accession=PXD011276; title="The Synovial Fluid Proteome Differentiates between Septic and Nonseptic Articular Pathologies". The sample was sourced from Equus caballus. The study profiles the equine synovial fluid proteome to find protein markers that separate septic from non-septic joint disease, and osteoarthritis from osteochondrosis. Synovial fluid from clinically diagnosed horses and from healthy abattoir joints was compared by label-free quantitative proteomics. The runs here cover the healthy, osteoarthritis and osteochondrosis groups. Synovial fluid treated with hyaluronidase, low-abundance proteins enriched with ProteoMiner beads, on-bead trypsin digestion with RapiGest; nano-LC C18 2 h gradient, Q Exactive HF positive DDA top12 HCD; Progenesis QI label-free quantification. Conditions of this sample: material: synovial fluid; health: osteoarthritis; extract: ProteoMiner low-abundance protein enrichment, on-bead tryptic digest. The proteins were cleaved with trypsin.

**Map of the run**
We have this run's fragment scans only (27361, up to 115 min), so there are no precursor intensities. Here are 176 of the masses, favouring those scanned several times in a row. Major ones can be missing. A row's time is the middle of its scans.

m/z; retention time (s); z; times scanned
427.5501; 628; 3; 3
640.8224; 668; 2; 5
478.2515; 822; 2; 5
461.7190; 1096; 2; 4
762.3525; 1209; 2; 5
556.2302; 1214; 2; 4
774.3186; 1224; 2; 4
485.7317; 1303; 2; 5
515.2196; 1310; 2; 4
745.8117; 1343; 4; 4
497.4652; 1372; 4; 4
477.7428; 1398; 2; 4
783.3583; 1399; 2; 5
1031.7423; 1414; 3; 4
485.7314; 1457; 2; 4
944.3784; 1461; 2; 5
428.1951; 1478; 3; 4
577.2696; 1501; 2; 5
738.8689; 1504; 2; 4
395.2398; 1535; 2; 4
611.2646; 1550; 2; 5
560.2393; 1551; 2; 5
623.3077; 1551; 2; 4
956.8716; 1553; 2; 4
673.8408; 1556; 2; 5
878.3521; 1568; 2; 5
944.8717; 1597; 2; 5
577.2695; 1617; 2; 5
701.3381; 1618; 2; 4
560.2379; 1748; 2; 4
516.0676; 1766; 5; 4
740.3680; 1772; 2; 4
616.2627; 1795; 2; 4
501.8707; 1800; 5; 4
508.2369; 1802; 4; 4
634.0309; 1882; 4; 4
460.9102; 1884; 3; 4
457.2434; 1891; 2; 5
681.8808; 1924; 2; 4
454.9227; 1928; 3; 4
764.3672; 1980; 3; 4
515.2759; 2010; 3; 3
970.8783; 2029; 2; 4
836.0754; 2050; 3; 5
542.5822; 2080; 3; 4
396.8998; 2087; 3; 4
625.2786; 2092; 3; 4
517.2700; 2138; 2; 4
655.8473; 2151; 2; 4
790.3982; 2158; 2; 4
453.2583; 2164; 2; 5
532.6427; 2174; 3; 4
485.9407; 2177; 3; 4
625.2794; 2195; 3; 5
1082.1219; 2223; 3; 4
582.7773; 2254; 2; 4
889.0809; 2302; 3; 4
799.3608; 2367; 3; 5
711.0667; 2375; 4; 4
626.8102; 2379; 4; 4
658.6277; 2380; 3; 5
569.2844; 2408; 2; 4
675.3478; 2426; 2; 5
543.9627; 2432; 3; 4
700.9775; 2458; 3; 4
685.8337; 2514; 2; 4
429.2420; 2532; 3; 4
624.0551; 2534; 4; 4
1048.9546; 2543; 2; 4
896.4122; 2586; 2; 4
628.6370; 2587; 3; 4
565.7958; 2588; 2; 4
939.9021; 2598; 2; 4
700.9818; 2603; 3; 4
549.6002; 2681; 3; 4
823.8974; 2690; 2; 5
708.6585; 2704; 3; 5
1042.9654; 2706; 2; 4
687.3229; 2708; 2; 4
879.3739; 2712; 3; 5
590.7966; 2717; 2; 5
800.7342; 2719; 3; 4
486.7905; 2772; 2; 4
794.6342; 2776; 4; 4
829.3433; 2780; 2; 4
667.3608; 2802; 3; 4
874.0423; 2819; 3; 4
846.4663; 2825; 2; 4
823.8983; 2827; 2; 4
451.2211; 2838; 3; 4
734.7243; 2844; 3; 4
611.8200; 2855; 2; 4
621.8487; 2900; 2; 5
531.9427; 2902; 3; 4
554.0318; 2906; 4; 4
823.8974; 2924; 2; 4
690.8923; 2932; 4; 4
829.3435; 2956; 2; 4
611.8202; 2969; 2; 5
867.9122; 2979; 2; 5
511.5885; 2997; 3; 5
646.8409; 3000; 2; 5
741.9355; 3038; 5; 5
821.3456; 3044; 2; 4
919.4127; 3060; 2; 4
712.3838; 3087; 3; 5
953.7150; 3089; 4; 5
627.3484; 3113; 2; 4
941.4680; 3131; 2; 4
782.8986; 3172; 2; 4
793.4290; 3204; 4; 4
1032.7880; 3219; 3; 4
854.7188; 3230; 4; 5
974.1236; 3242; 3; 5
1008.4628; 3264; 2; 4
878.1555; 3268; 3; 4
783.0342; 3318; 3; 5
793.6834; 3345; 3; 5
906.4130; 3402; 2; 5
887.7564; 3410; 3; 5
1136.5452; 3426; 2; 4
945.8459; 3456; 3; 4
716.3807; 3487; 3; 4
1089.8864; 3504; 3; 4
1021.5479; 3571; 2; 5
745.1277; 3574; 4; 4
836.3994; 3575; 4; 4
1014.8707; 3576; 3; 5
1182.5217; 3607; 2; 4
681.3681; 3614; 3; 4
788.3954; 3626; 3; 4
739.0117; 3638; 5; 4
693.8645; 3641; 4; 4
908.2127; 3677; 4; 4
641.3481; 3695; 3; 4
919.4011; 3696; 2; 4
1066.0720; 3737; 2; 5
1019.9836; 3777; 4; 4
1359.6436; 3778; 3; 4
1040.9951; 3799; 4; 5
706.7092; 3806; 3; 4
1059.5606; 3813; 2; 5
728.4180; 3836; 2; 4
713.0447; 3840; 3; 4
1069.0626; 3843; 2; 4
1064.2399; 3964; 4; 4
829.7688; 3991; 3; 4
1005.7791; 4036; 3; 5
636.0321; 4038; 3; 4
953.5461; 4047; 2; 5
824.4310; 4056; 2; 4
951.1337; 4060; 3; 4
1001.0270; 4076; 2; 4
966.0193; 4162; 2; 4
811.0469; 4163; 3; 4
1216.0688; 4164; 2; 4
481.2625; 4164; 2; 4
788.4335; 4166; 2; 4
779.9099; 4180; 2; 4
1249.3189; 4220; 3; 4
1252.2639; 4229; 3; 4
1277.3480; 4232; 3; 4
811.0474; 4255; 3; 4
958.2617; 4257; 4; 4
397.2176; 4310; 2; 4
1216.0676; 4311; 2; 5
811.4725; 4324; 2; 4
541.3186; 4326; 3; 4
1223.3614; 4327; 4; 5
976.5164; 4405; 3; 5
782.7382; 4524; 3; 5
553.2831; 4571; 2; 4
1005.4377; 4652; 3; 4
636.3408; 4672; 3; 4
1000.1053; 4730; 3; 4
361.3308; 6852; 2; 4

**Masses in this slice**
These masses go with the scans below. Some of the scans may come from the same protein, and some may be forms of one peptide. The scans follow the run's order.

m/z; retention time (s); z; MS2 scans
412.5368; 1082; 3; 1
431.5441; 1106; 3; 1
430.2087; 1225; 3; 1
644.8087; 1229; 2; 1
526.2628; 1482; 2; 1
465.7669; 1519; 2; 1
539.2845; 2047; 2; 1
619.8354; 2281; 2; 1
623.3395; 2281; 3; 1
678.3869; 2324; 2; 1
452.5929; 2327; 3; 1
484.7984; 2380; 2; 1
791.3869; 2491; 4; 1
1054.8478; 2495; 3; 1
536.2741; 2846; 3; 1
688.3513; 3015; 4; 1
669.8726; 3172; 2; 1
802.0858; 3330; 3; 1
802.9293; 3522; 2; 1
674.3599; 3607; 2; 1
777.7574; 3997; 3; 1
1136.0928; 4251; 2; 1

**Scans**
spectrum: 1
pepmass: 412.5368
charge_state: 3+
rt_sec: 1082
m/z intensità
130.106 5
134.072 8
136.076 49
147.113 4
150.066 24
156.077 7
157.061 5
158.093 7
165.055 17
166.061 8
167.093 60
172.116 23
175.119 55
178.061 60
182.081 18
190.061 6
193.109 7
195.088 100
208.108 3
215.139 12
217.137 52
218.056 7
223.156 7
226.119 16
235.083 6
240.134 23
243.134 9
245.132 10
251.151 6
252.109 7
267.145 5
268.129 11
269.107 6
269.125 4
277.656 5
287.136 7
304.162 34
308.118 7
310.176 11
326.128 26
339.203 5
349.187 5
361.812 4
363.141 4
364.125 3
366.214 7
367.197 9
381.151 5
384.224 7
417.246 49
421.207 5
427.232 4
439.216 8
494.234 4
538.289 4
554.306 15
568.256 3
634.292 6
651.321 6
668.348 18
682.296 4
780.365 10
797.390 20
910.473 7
Fragment annotation: 175.119 is y(1), 304.162 is y(2), 417.246 is y(3), 554.306 is y(4), 277.656 is y(4)++, 668.348 is y(5), 797.390 is y(6), 910.473 is y(7), 195.088 is b(2), 326.128 is b(3), 439.216 is b(4), 568.256 is b(5), 682.296 is b(6), 158.093 is y(1)-NH3, 287.136 is y(2)-NH3, 651.321 is y(5)-NH3, 780.365 is y(6)-NH3, 308.118 is b(3)-H2O, 167.093 is a(2), 215.139 is internal LE-CO, 217.137 is internal ML-CO, 223.156 is internal HI-CO, 243.134 is internal LE, 245.132 is internal ML, 251.151 is internal HI, 252.109 is internal NH, 269.107 is internal HM, 363.141 is internal ENH-H2O, 381.151 is internal ENH, 494.234 is internal LENH
Plausible peptides:
1. GHMLENHIER [almost certain, 99%]
From: Inter-alpha-trypsin inhibitor heavy chain H1 (ITIH1, A0A9L0S1S1)

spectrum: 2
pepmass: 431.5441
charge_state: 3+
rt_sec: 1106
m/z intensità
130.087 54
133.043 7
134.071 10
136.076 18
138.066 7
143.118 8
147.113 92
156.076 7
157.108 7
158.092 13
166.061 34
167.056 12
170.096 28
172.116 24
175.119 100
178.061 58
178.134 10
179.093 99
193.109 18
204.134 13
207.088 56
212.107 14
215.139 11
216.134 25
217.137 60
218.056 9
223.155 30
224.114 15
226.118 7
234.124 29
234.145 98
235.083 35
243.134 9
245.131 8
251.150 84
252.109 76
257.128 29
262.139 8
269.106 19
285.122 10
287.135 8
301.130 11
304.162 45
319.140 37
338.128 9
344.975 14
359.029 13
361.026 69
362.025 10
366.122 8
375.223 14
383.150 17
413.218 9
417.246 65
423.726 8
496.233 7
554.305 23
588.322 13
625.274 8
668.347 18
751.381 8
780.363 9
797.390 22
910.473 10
Fragment annotation: 175.119 is y(1), 304.162 is y(2), 417.246 is y(3), 554.305 is y(4), 668.347 is y(5), 797.390 is y(6), 910.473 is y(7), 252.109 is b(2), 383.150 is b(3), 496.233 is b(4), 625.274 is b(5), 157.108 is y(1)-H2O, 158.092 is y(1)-NH3, 287.135 is y(2)-NH3, 780.363 is y(6)-NH3, 224.114 is a(2)
Plausible peptides:
1. [+57.0215]-GHMLENHIER [about even, 45%]
2. GH[+57.0215]MLENHIER [less likely, 25%]
From: Inter-alpha-trypsin inhibitor heavy chain H1 (ITIH1, A0A9L0S1S1), if the peptide is right

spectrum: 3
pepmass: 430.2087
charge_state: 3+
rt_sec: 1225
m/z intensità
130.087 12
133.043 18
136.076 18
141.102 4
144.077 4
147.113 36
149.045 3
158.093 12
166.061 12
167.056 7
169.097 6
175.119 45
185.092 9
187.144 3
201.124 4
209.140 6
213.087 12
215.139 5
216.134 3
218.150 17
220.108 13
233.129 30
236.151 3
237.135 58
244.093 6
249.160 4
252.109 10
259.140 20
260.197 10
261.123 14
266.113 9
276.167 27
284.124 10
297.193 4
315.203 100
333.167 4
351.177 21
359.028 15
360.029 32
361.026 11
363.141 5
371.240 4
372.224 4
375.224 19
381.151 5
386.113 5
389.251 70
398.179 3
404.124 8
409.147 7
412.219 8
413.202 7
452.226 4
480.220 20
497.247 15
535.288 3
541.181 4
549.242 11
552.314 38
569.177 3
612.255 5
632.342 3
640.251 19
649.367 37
Fragment annotation: 175.119 is y(1), 276.167 is y(2), 389.251 is y(3), 552.314 is y(4), 649.367 is y(5), 237.135 is b(2), 351.177 is b(3), 480.220 is b(4), 640.251 is b(5), 158.093 is y(1)-NH3, 259.140 is y(2)-NH3, 371.240 is y(3)-H2O, 372.224 is y(3)-NH3, 535.288 is y(4)-NH3, 632.342 is y(5)-NH3, 333.167 is b(3)-H2O, 549.242 is b(9)-NH3++, 209.140 is a(2), 452.226 is a(4), 612.255 is a(5), 187.144 is internal IT-CO, 215.139 is internal IT, 233.129 is internal PY-CO, 244.093 is internal NE, 252.109 is internal HN, 261.123 is internal PY, 363.141 is internal HNE-H2O, 381.151 is internal HNE, 386.113 is internal NEC[+57.0215]-H2O, 404.124 is internal NEC[+57.0215], 541.181 is internal HNEC[+57.0215], 133.043 is Imm-C(cam), 136.076 is Imm-Y
Plausible peptides:
1. VHNEC[+57.0215]PYITR [almost certain, 99%]
From: Carboxypeptidase N catalytic chain (CPN1, F6WZA8)

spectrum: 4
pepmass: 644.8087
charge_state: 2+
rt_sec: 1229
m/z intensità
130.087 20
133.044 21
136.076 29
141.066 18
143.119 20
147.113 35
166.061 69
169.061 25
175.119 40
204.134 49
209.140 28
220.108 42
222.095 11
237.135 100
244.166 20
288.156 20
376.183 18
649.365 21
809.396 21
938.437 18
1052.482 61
Same neutral mass as scan 3, at another charge and at about the same time. Recurring here: that scan's b(2), y(1) and y(5).
Fragment annotation: 175.119 is y(1), 649.365 is y(5), 809.396 is y(6), 938.437 is y(7), 1052.482 is y(8), 237.135 is b(2), 209.140 is a(2), 133.044 is Imm-C(cam), 136.076 is Imm-Y
Plausible peptides:
1. VHNEC[+57.0215]PYITR [almost certain, 99%]
From: Carboxypeptidase N catalytic chain (CPN1, F6WZA8)

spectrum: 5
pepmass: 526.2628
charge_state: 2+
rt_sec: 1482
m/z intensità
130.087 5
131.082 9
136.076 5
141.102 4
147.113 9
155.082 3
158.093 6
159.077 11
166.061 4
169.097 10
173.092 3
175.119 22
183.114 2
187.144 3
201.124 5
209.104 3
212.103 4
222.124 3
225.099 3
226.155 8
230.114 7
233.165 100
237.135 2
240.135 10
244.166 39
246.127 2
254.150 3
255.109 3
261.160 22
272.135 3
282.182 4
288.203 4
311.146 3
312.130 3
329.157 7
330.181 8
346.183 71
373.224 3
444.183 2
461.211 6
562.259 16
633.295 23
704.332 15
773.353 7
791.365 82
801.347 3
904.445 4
Fragment annotation: 175.119 is y(1), 346.183 is y(3), 461.211 is y(4), 562.259 is y(5), 633.295 is y(6), 704.332 is y(7), 791.365 is y(8), 904.445 is y(9), 261.160 is b(2), 158.093 is y(1)-NH3, 272.135 is y(2)-NH3, 329.157 is y(3)-NH3, 444.183 is y(4)-NH3, 773.353 is y(8)-H2O, 330.181 is b(3)-H2O, 233.165 is a(2), 131.082 is internal SA-CO, 155.082 is internal AT-H2O, 159.077 is internal SA, 173.092 is internal AT, 183.114 is internal LS-H2O, 201.124 is internal LS, 212.103 is internal SAA-H2O, 230.114 is internal SAA
Plausible peptides:
1. FLSAATDGNR [almost certain, 99%]
From: a variant or close relative of Complement C3 (C3, A0A9L0RG95)

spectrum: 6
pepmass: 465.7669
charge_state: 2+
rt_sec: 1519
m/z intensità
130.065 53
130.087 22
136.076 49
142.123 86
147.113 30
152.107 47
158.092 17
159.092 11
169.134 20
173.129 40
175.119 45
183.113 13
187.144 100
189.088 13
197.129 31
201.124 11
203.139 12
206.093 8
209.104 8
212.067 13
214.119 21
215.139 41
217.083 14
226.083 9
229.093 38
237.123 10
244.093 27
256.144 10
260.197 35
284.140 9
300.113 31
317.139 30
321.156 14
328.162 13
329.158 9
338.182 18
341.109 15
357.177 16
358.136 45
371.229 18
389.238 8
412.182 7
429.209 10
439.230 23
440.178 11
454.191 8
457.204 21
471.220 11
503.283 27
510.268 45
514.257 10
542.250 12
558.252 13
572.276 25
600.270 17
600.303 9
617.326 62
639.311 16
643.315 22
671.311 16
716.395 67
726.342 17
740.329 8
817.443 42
Fragment annotation: 147.113 is y(1), 260.197 is y(2), 389.238 is y(3), 503.283 is y(4), 617.326 is y(5), 716.395 is y(6), 817.443 is y(7), 215.139 is b(2), 130.087 is y(1)-NH3, 371.229 is y(3)-H2O, 600.303 is y(5)-NH3, 197.129 is b(2)-H2O, 187.144 is a(2), 328.162 is internal VNN, 357.177 is internal NEL, 358.136 is internal NNE, 429.209 is internal TVNN, 457.204 is internal VNNE, 471.220 is internal NNEL
Plausible peptides:
1. LTVNNELK [almost certain, 99%]
From: Transferrin receptor protein 1 (TFRC, Q2V905)
Likely interfering peptide: C[+57.0215]RPWASEATYR (3+), giving 175.119 is y(1), 317.139 is b(2), 338.182 is y(2), 439.230 is y(3), 510.268 is y(4), 600.270 is b(4), 639.311 is y(5), 671.311 is b(5), 726.342 is y(6)

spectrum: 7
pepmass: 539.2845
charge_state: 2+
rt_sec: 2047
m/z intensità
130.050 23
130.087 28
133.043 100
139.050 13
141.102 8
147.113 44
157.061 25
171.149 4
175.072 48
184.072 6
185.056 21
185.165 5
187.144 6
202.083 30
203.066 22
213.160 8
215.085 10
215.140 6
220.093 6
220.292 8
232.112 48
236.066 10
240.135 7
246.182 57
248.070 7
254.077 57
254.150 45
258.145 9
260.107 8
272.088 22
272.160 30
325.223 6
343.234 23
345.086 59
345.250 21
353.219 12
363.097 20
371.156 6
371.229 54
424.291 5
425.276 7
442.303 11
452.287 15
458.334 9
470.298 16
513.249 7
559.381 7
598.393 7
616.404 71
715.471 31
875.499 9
Fragment annotation: 147.113 is y(1), 246.182 is y(2), 345.250 is y(3), 458.334 is y(4), 559.381 is y(5), 616.404 is y(6), 715.471 is y(7), 875.499 is y(8), 203.066 is b(2), 363.097 is b(3), 130.087 is y(1)-NH3, 598.393 is y(6)-H2O, 185.056 is b(2)-H2O, 345.086 is b(3)-H2O, 175.072 is a(2), 185.165 is internal LV-CO, 187.144 is internal TL-CO, 213.160 is internal LV, 215.140 is internal TL, 232.112 is internal C[+57.0215]V-CO, 240.135 is internal VGT-H2O, 248.070 is internal SC[+57.0215], 254.150 is internal GTL-H2O, 258.145 is internal VGT, 260.107 is internal C[+57.0215]V, 272.160 is internal GTL, 371.229 is internal VGTL, 133.043 is Imm-C(cam)
Plausible peptides:
1. DSC[+57.0215]VGTLVVK [almost certain, 99%]
From: Complement C3 (C3, A0A9L0RG95)

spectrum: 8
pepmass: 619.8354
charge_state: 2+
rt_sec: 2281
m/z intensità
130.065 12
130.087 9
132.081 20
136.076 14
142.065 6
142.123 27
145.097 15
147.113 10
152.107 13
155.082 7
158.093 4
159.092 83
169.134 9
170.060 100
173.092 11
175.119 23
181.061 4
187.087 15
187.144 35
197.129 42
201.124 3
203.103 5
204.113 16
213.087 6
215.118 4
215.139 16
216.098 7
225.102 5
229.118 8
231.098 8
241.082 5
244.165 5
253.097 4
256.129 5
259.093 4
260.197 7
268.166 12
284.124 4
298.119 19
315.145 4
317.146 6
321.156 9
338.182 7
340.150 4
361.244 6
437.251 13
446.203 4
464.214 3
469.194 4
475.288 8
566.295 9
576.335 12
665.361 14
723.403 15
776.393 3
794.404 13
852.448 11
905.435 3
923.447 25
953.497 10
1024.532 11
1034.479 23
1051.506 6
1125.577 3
Fragment annotation: 147.113 is y(1), 260.197 is y(2), 361.244 is y(3), 475.288 is y(4), 576.335 is y(5), 723.403 is y(6), 852.448 is y(7), 953.497 is y(8), 1024.532 is y(9), 1125.577 is y(10), 215.139 is b(2), 130.087 is y(1)-NH3, 197.129 is b(2)-H2O, 268.166 is b(3)-H2O, 187.144 is a(2), 317.146 is internal TNT, 464.214 is internal FTNT
Plausible peptides:
1. LTATEFTNTIK [almost certain, 99%]
From: Transferrin receptor protein 1 (TFRC, Q2V905)
Likely interfering peptide: WQEEVEVYR (2+), giving 175.119 is y(1), 315.145 is b(2), 338.182 is y(2), 437.251 is y(3), 566.295 is y(4), 665.361 is y(5), 794.404 is y(6), 923.447 is y(7), 1051.506 is y(8)

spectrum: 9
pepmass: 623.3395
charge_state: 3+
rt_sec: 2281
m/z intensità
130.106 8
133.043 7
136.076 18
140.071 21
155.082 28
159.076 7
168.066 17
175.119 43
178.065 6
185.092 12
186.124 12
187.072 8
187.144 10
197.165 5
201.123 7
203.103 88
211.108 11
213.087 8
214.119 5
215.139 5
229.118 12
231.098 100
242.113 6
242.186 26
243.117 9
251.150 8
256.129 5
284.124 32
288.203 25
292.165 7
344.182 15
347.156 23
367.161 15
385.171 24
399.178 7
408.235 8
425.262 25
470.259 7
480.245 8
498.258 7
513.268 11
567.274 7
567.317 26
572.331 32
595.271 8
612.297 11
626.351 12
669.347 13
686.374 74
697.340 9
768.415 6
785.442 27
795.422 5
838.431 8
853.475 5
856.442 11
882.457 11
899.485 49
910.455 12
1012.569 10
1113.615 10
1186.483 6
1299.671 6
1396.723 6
Fragment annotation: 175.119 is y(1), 288.203 is y(2), 425.262 is y(3), 572.331 is y(4), 686.374 is y(5), 785.442 is y(6), 899.485 is y(7), 1012.569 is y(8), 1113.615 is y(9), 1299.671 is y(11), 1396.723 is y(12), 231.098 is b(2), 344.182 is b(3), 626.351 is b(6), 856.442 is b(8), 408.235 is y(3)-NH3, 669.347 is y(5)-NH3, 768.415 is y(6)-NH3, 882.457 is y(7)-NH3, 213.087 is b(2)-H2O, 838.431 is b(8)-H2O, 203.103 is a(2), 155.082 is internal PG, 159.076 is internal GE-CO, 186.124 is internal NV-CO, 187.072 is internal GE, 187.144 is internal TL-CO, 214.119 is internal NV, 215.139 is internal TL, 242.186 is internal LK, 251.150 is internal HL, 284.124 is internal PGE, 385.171 is internal PGET, 399.178 is internal NFH, 498.258 is internal PGETL, 612.297 is internal PGETLN
Plausible peptides:
1. TELKPGETLNVNFHLR [almost certain, 99%]
From: Complement C3 (C3, A0A9L0RG95)

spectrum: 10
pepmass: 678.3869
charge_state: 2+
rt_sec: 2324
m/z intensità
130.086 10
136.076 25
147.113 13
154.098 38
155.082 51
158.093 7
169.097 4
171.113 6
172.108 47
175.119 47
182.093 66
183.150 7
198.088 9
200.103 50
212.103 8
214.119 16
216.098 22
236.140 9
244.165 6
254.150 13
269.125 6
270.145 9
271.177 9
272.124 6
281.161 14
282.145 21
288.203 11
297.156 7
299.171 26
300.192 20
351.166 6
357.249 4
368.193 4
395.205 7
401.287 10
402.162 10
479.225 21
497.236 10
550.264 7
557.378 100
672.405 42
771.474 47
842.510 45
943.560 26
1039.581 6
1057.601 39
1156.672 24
Fragment annotation: 175.119 is y(1), 288.203 is y(2), 401.287 is y(3), 557.378 is y(5), 672.405 is y(6), 771.474 is y(7), 842.510 is y(8), 943.560 is y(9), 1057.601 is y(10), 1156.672 is y(11), 200.103 is b(2), 299.171 is b(3), 158.093 is y(1)-NH3, 1039.581 is y(10)-H2O, 182.093 is b(2)-H2O, 281.161 is b(3)-H2O, 282.145 is b(3)-NH3, 395.205 is b(4)-H2O, 497.236 is b(5)-NH3, 172.108 is a(2), 271.177 is a(3), 171.113 is internal AV, 198.088 is internal NT-H2O, 214.119 is internal VN, 216.098 is internal NT, 272.124 is internal VDG
Plausible peptides:
1. QAVNTAVDGVIIR [almost certain, 99%]
From: Inter-alpha-trypsin inhibitor heavy chain H1 (ITIH1, A0A9L0S1S1)

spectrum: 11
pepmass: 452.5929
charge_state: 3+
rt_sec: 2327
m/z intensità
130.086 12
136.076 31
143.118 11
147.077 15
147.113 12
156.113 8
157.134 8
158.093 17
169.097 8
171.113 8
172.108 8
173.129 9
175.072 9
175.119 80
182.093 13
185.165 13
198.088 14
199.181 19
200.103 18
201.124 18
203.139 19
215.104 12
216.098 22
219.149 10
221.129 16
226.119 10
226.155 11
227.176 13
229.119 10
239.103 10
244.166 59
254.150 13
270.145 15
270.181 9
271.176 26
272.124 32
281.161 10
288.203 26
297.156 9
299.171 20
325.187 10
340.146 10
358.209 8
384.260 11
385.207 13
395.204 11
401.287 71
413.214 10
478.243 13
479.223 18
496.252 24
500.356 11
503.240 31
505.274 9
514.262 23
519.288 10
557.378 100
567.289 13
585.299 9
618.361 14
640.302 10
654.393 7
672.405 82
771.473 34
Same neutral mass as scan 10, in a different charge state and at about the same time. Shared peaks include scan 10's b(2), b(3), y(1), y(2), y(3), y(5), y(6) and y(7).
Fragment annotation: 175.119 is y(1), 288.203 is y(2), 401.287 is y(3), 500.356 is y(4), 557.378 is y(5), 672.405 is y(6), 771.473 is y(7), 200.103 is b(2), 299.171 is b(3), 413.214 is b(4), 514.262 is b(5), 585.299 is b(6), 158.093 is y(1)-NH3, 384.260 is y(3)-NH3, 654.393 is y(6)-H2O, 182.093 is b(2)-H2O, 281.161 is b(3)-H2O, 395.204 is b(4)-H2O, 496.252 is b(5)-H2O, 567.289 is b(6)-H2O, 172.108 is a(2), 271.176 is a(3), 143.118 is internal AV-CO, 171.113 is internal AV, 198.088 is internal NT-H2O, 199.181 is internal II-CO, 215.104 is internal VD, 216.098 is internal NT, 227.176 is internal II, 270.181 is internal GVI, 272.124 is internal VDG, 385.207 is internal DGVI
Plausible peptides:
1. QAVNTAVDGVIIR [almost certain, 99%]
From: Inter-alpha-trypsin inhibitor heavy chain H1 (ITIH1, A0A9L0S1S1)

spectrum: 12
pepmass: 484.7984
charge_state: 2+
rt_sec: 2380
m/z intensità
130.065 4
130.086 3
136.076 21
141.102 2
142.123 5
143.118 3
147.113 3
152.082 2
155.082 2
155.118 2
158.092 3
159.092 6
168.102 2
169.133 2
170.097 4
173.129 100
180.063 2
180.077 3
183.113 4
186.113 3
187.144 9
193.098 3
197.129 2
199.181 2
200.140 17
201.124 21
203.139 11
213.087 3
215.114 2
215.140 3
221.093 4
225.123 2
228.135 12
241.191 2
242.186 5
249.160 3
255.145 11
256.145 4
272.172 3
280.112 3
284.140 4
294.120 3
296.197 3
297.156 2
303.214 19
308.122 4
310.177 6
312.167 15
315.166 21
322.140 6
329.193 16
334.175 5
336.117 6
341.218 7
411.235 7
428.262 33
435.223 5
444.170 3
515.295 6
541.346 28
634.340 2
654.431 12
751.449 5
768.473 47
Fragment annotation: 272.172 is y(2), 329.193 is y(3), 428.262 is y(4), 541.346 is y(5), 654.431 is y(6), 768.473 is y(7), 201.124 is b(2), 315.166 is b(3), 158.092 is y(1)-NH3, 255.145 is y(2)-NH3, 312.167 is y(3)-NH3, 411.235 is y(4)-NH3, 751.449 is y(7)-NH3, 183.113 is b(2)-H2O, 297.156 is b(3)-H2O, 173.129 is a(2), 155.082 is internal GP, 200.140 is internal IN-CO, 228.135 is internal IN, 341.218 is internal INL
Plausible peptides:
1. SINLIVGPR [almost certain, 99%]
From: Inter-alpha-trypsin inhibitor heavy chain H1 (ITIH1, A0A9L0S1S1)

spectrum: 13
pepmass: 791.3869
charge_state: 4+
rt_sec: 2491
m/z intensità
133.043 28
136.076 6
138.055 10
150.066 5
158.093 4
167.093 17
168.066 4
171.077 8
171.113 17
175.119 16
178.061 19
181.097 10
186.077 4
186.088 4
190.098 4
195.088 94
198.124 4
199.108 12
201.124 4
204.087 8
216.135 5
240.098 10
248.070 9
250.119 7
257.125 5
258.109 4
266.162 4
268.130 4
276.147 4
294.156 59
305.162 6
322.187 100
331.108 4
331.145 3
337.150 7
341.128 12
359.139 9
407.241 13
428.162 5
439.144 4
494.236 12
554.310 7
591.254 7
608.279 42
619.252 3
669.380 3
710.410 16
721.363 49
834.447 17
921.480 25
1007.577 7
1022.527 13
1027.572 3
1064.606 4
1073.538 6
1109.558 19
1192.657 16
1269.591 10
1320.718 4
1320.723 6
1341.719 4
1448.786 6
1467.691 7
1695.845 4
Fragment annotation: 175.119 is y(1), 322.187 is y(2), 494.236 is y(4), 608.279 is y(5), 721.363 is y(6), 834.447 is y(7), 921.480 is y(8), 1022.527 is y(9), 1109.558 is y(10), 1269.591 is y(11), 1467.691 is y(13), 195.088 is b(2), 294.156 is b(3), 407.241 is b(4), 554.310 is b(5), 710.410 is b(6), 1007.577 is b(9), 1064.606 is b(10), 1192.657 is b(11), 1320.718 is b(12), 1448.786 is b(13), 1695.845 is b(15), 158.093 is y(1)-NH3, 305.162 is y(2)-NH3, 591.254 is y(5)-NH3, 276.147 is b(3)-H2O, 167.093 is a(2), 266.162 is a(3), 171.113 is internal PT-CO, 181.097 is internal PT-H2O, 186.088 is internal GQ, 199.108 is internal PT, 201.124 is internal TV, 248.070 is internal SC[+57.0215], 257.125 is internal QQ, 341.128 is internal C[+57.0215]PT-H2O, 359.139 is internal C[+57.0215]PT, 133.043 is Imm-C(cam)
Plausible peptides:
1. GHVLFRPTVGQQQSC[+57.0215]PTC[+57.0215]STSLLNGDFR [almost certain, 99%]
From: Inter-alpha-trypsin inhibitor heavy chain H1 (ITIH1, A0A9L0S1S1)

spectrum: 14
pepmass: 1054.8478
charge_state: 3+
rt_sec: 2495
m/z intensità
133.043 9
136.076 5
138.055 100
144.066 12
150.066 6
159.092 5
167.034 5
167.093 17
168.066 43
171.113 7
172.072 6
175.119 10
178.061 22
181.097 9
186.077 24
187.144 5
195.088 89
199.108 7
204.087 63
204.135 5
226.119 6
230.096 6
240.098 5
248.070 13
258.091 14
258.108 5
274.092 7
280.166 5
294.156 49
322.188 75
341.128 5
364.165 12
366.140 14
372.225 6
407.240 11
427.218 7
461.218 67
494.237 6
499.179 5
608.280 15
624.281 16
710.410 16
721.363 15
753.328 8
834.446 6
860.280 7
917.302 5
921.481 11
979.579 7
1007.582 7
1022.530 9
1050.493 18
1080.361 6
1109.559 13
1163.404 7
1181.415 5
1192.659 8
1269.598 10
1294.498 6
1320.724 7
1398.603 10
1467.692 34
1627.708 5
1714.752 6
Same neutral mass as scan 13, in a different charge state and at about the same time. The peaks in common include scan 13's y(5), y(6), y(7), y(8), y(9), y(10), y(11) and y(13).
Fragment annotation: 175.119 is y(1), 322.188 is y(2), 494.237 is y(4), 608.280 is y(5), 721.363 is y(6), 834.446 is y(7), 921.481 is y(8), 1022.530 is y(9), 1109.559 is y(10), 1269.598 is y(11), 1467.692 is y(13), 1627.708 is y(14), 1714.752 is y(15), 195.088 is b(2), 294.156 is b(3), 407.240 is b(4), 710.410 is b(6), 1007.582 is b(9), 1192.659 is b(11), 1320.724 is b(12), 167.093 is a(2), 979.579 is a(9), 171.113 is internal PT-CO, 172.072 is internal NG, 181.097 is internal PT-H2O, 199.108 is internal PT, 230.096 is internal C[+57.0215]P-CO, 248.070 is internal SC[+57.0215], 258.091 is internal C[+57.0215]P, 133.043 is Imm-C(cam)
Plausible peptides:
1. GHVLFRPTVGQQQSC[+57.0215]PTC[+57.0215]STSLLNGDFR [almost certain, 99%]
From: Inter-alpha-trypsin inhibitor heavy chain H1 (ITIH1, A0A9L0S1S1)

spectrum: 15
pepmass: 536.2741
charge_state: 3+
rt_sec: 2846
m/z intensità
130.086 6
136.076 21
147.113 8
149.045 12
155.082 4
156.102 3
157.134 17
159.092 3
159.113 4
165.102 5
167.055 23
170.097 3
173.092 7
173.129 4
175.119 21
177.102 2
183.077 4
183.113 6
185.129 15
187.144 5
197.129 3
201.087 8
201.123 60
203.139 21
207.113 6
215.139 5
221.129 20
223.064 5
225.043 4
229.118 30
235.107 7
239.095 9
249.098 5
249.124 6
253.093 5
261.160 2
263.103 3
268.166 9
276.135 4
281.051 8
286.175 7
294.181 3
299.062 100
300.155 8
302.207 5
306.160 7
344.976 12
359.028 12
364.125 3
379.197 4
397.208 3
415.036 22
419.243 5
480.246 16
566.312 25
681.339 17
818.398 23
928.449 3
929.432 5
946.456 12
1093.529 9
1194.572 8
Fragment annotation: 175.119 is y(1), 306.160 is y(2), 419.243 is y(3), 566.312 is y(4), 681.339 is y(5), 818.398 is y(6), 946.456 is y(7), 1093.529 is y(8), 1194.572 is y(9), 229.118 is b(2), 300.155 is b(3), 928.449 is y(7)-H2O, 929.432 is y(7)-NH3, 201.123 is a(2), 268.166 is internal ALT-H2O, 286.175 is internal ALT
Plausible peptides:
1. VEALTFQHDFLMR [almost certain, 99%]
From: Angiotensinogen (AGT, F6W4R2)

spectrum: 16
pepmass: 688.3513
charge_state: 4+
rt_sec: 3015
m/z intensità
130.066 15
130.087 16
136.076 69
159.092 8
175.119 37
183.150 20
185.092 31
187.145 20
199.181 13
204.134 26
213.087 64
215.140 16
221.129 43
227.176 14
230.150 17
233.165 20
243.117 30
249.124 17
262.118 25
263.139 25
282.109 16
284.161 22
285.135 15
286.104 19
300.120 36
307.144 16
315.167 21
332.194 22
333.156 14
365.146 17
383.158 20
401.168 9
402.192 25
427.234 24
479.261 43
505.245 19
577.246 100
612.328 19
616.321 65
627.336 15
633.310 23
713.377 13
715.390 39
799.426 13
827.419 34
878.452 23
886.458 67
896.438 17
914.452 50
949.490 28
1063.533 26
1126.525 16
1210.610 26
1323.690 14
Fragment annotation: 204.134 is y(2), 332.194 is y(3), 479.261 is y(4), 616.321 is y(5), 715.390 is y(6), 878.452 is y(7), 949.490 is y(8), 1063.533 is y(9), 1210.610 is y(10), 1323.690 is y(11), 402.192 is b(3), 612.328 is b(5), 713.377 is b(6), 827.419 is b(8), 914.452 is b(9), 1126.525 is b(11), 130.087 is y(1)-NH3, 315.167 is y(3)-NH3, 896.438 is b(9)-H2O, 799.426 is a(8), 886.458 is a(9), 185.092 is internal SP, 187.145 is internal LT-CO, 199.181 is internal LL-CO, 213.087 is internal PD, 215.140 is internal LT, 227.176 is internal LL, 262.118 is internal FN, 263.139 is internal YV, 282.109 is internal SPD-H2O, 285.135 is internal HF, 300.120 is internal SPD, 333.156 is internal FNA, 401.168 is internal PDST, 627.336 is internal PDSTLL, 136.076 is Imm-Y
Plausible peptides:
1. MNRPLTGGSPDSTLLFNAYVHFQGK [almost certain, 99%]
From: Angiotensinogen (AGT, F6W4R2)

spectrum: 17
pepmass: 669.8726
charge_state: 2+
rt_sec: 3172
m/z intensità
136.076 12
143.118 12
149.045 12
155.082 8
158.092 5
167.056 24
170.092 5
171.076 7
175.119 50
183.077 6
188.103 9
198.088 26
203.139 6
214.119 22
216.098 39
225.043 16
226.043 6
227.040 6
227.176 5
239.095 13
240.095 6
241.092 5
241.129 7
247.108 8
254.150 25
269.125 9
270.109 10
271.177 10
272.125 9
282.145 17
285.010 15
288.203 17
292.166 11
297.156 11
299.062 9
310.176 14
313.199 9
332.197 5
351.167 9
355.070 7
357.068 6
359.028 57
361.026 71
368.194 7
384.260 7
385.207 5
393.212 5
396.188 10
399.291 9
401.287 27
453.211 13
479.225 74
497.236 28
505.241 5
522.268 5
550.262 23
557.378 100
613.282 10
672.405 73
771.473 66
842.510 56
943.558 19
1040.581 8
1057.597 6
Compared with scan 11, the neutral mass is about 17.03 Da lighter. Shared peaks include scan 11's y(1), y(2), y(3), y(5), y(6) and y(7). Shifted by that mass: that scan's b(2) to 183.077, b(3) to 282.145, b(4) to 396.188, b(5) to 497.236.
Fragment annotation: 175.119 is y(1), 288.203 is y(2), 401.287 is y(3), 557.378 is y(5), 672.405 is y(6), 771.473 is y(7), 842.510 is y(8), 943.558 is y(9), 1057.597 is y(10), 183.077 is b(2), 282.145 is b(3), 396.188 is b(4), 497.236 is b(5), 158.092 is y(1)-NH3, 271.177 is y(2)-NH3, 384.260 is y(3)-NH3, 1040.581 is y(10)-NH3, 479.225 is b(5)-H2O, 550.262 is b(6)-H2O, 155.082 is a(2), 254.150 is a(3), 368.194 is a(4), 188.103 is internal NT-CO, 198.088 is internal NT-H2O, 214.119 is internal VN, 216.098 is internal NT, 227.176 is internal II, 272.125 is internal VDG, 385.207 is internal DGVI
Plausible peptides:
1. [-17.0265]-QAVNTAVDGVIIR [almost certain, 99%]
From: Inter-alpha-trypsin inhibitor heavy chain H1 (ITIH1, A0A9L0S1S1)

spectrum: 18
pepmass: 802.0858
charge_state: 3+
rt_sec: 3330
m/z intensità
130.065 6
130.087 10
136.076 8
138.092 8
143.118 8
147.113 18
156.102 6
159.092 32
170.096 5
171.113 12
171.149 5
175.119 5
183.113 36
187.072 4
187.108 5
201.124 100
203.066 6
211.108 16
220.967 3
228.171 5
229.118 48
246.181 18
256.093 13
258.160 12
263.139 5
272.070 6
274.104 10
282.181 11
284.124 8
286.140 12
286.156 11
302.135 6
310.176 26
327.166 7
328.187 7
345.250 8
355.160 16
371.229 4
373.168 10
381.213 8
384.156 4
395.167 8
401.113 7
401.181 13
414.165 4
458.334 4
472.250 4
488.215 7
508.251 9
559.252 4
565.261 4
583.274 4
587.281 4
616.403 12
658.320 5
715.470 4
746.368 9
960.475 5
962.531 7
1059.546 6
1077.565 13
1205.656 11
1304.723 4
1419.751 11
Compared with scan 7, this peptide measures about 1326.68 Da heavier. Recurring here: that scan's y(1), y(2), y(3), y(4), y(6) and y(7).
Fragment annotation: 147.113 is y(1), 246.181 is y(2), 345.250 is y(3), 458.334 is y(4), 616.403 is y(6), 715.470 is y(7), 962.531 is y(9), 1077.565 is y(10), 1205.656 is y(11), 1304.723 is y(12), 1419.751 is y(13), 229.118 is b(2), 328.187 is b(3), 130.087 is y(1)-NH3, 228.171 is y(2)-H2O, 1059.546 is y(10)-H2O, 211.108 is b(2)-H2O, 310.176 is b(3)-H2O, 381.213 is b(4)-H2O, 583.274 is b(6)-H2O, 201.124 is a(2), 143.118 is internal VA-CO, 171.113 is internal VA, 187.072 is internal AD, 187.108 is internal SV, 203.066 is internal DS, 256.093 is internal ADS-H2O, 258.160 is internal VW-CO, 274.104 is internal ADS, 284.124 is internal DSV-H2O, 286.140 is internal VAD, 286.156 is internal VW, 302.135 is internal DSV, 371.229 is internal VGTL, 401.181 is internal WVD, 488.215 is internal DSVW, 159.092 is Imm-W
Plausible peptides:
1. EVVADSVWVDVKDSC[+57.0215]VGTLVVK [almost certain, 99%]
From: Complement C3 (C3, A0A9L0RG95)

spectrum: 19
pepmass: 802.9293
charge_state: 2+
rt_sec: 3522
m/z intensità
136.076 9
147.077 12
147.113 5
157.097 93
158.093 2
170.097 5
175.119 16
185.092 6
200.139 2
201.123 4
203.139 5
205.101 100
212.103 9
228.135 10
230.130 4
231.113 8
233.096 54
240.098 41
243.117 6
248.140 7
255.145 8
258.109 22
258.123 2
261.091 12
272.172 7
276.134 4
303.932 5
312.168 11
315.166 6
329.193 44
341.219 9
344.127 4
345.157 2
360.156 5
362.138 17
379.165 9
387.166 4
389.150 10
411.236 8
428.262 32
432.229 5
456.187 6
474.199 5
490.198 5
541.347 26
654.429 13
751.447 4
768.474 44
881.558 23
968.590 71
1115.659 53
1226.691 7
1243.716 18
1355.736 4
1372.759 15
Compared with scan 12, this peptide measures about 636.26 Da heavier. The peaks in common include scan 12's y(2), y(3), y(4), y(5), y(6) and y(7).
Fragment annotation: 175.119 is y(1), 272.172 is y(2), 329.193 is y(3), 428.262 is y(4), 541.347 is y(5), 654.429 is y(6), 768.474 is y(7), 881.558 is y(8), 968.590 is y(9), 1115.659 is y(10), 1243.716 is y(11), 1372.759 is y(12), 233.096 is b(2), 362.138 is b(3), 490.198 is b(4), 158.093 is y(1)-NH3, 255.145 is y(2)-NH3, 312.168 is y(3)-NH3, 411.236 is y(4)-NH3, 751.447 is y(7)-NH3, 1226.691 is y(11)-NH3, 1355.736 is y(12)-NH3, 344.127 is b(3)-H2O, 205.101 is a(2), 157.097 is internal VG, 200.139 is internal IN-CO, 201.123 is internal SI, 228.135 is internal IN, 240.098 is internal EQ-H2O, 248.140 is internal QF-CO, 258.109 is internal EQ, 261.091 is internal ME, 276.134 is internal QF, 315.166 is internal SIN, 341.219 is internal INL, 389.150 is internal MEQ
Plausible peptides:
1. TMEQFSINLIVGPR [almost certain, 99%]
From: Inter-alpha-trypsin inhibitor heavy chain H1 (ITIH1, A0A9L0S1S1)

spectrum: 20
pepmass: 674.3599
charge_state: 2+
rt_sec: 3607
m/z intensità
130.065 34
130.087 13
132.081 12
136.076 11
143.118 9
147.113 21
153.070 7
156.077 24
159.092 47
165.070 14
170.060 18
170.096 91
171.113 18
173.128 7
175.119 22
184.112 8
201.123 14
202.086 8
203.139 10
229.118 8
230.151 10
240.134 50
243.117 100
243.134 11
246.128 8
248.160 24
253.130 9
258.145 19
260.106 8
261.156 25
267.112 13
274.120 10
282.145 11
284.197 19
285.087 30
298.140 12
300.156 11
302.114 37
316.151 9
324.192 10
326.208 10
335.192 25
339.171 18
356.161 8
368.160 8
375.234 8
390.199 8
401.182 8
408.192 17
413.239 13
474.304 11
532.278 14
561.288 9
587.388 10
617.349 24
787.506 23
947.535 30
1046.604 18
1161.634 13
Fragment annotation: 175.119 is y(1), 375.234 is y(3), 474.304 is y(4), 587.388 is y(5), 787.506 is y(7), 947.535 is y(8), 1046.604 is y(9), 1161.634 is y(10), 302.114 is b(2), 401.182 is b(3), 274.120 is a(2), 159.092 is Imm-W
Plausible peptides:
1. WDVC[+57.0215]LSIVSLR [almost certain, 99%]
From: Complement C1q subcomponent subunit A (C1QA, A0A9L0RPF6)

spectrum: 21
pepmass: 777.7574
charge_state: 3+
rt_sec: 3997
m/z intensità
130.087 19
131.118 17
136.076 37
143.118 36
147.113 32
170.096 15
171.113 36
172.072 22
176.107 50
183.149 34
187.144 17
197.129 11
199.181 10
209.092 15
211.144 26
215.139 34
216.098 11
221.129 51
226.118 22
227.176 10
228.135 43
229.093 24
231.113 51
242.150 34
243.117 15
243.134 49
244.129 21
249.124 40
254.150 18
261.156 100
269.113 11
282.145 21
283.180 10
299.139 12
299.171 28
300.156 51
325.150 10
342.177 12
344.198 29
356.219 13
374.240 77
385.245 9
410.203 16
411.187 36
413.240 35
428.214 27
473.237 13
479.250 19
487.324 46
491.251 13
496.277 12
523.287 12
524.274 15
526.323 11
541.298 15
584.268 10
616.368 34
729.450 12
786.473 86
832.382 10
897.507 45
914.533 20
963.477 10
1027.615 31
Fragment annotation: 147.113 is y(1), 261.156 is y(2), 374.240 is y(3), 487.324 is y(4), 616.368 is y(5), 729.450 is y(6), 786.473 is y(7), 914.533 is y(8), 1027.615 is y(9), 249.124 is b(2), 491.251 is b(4), 963.477 is b(9), 130.087 is y(1)-NH3, 244.129 is y(2)-NH3, 897.507 is y(8)-NH3, 231.113 is b(2)-H2O, 344.198 is b(3)-H2O, 473.237 is b(4)-H2O, 832.382 is b(8)-H2O, 221.129 is a(2), 143.118 is internal GL-CO, 171.113 is internal GL, 172.072 is internal NG, 187.144 is internal TL-CO, 197.129 is internal TL-H2O, 199.181 is internal LL-CO, 215.139 is internal TL, 216.098 is internal TN, 227.176 is internal LL, 228.135 is internal NL, 229.093 is internal NGG, 242.150 is internal LQ, 243.134 is internal LE, 282.145 is internal LEG-H2O, 299.171 is internal LQG, 300.156 is internal LEG, 342.177 is internal NLN, 356.219 is internal IEI, 413.240 is internal GIEI, 428.214 is internal QGIE
Plausible peptides:
1. FTLEGSTNLNGGLLQGIEILNK [almost certain, 99%]
From: Inter-alpha-trypsin inhibitor heavy chain H1 (ITIH1, A0A9L0S1S1)

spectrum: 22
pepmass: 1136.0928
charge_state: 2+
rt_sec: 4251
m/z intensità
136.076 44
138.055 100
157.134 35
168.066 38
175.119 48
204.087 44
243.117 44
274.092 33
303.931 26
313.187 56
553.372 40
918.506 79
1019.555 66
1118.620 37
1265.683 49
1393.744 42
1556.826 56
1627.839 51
Fragment annotation: 175.119 is y(1), 918.506 is y(8), 1019.555 is y(9), 1118.620 is y(10), 1265.683 is y(11), 1393.744 is y(12), 1556.826 is y(13), 1627.839 is y(14), 313.187 is b(3), 157.134 is a(2), 136.076 is Imm-Y
Plausible peptides:
1. ALQMSLAYQFVTPLTSMTIR [highly likely, 90%]
From: Inter-alpha-trypsin inhibitor heavy chain H1 (ITIH1, A0A9L0S1S1)

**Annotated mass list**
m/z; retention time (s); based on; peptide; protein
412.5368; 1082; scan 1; GHMLENHIER; ITIH1
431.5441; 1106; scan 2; [+57.0215]-GHMLENHIER (only a guess); ITIH1, if the peptide is right
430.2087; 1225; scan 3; VHNEC[+57.0215]PYITR; CPN1
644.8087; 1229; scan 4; VHNEC[+57.0215]PYITR; CPN1
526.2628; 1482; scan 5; FLSAATDGNR; a variant or close relative of Complement C3 (A0A9L0RG95)
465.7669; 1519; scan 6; LTVNNELK; TFRC
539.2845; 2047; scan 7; DSC[+57.0215]VGTLVVK; Complement C3 (A0A9L0RG95)
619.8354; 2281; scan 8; LTATEFTNTIK; TFRC
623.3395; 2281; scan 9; TELKPGETLNVNFHLR; Complement C3 (A0A9L0RG95)
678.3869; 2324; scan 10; QAVNTAVDGVIIR; ITIH1
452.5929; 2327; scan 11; QAVNTAVDGVIIR; ITIH1
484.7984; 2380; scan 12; SINLIVGPR; ITIH1
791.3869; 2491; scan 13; GHVLFRPTVGQQQSC[+57.0215]PTC[+57.0215]STSLLNGDFR; ITIH1
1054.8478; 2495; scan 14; GHVLFRPTVGQQQSC[+57.0215]PTC[+57.0215]STSLLNGDFR; ITIH1
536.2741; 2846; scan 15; VEALTFQHDFLMR; AGT
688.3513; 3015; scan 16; MNRPLTGGSPDSTLLFNAYVHFQGK; AGT
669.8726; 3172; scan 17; [-17.0265]-QAVNTAVDGVIIR; ITIH1
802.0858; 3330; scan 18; EVVADSVWVDVKDSC[+57.0215]VGTLVVK; Complement C3 (A0A9L0RG95)
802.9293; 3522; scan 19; TMEQFSINLIVGPR; ITIH1
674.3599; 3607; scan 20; WDVC[+57.0215]LSIVSLR; C1QA
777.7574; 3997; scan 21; FTLEGSTNLNGGLLQGIEILNK; ITIH1
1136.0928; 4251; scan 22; ALQMSLAYQFVTPLTSMTIR; ITIH1

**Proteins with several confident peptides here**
- Scans 1, 10, 11, 12, 13, 14, 17, 19, 21 and 22: 7 peptides of Inter-alpha-trypsin inhibitor heavy chain H1 (ITIH1, A0A9L0S1S1). These scans cover residues 41-53, 141-154, 229-256, 361-382, 554-563 and 592-611 of its 908 residues. Scan 2 may belong here too.
- Scans 5, 7, 9 and 18: 4 peptides of Complement C3 (C3, A0A9L0RG95) or of its close relatives.
- Scans 6 and 8: 2 peptides of Transferrin receptor protein 1 (TFRC, Q2V905). These scans cover residues 141-151 and 382-389 of its 767 residues.
- Scans 15 and 16: 2 peptides of Angiotensinogen (AGT, F6W4R2). These scans cover residues 279-303 and 372-384 of its 499 residues.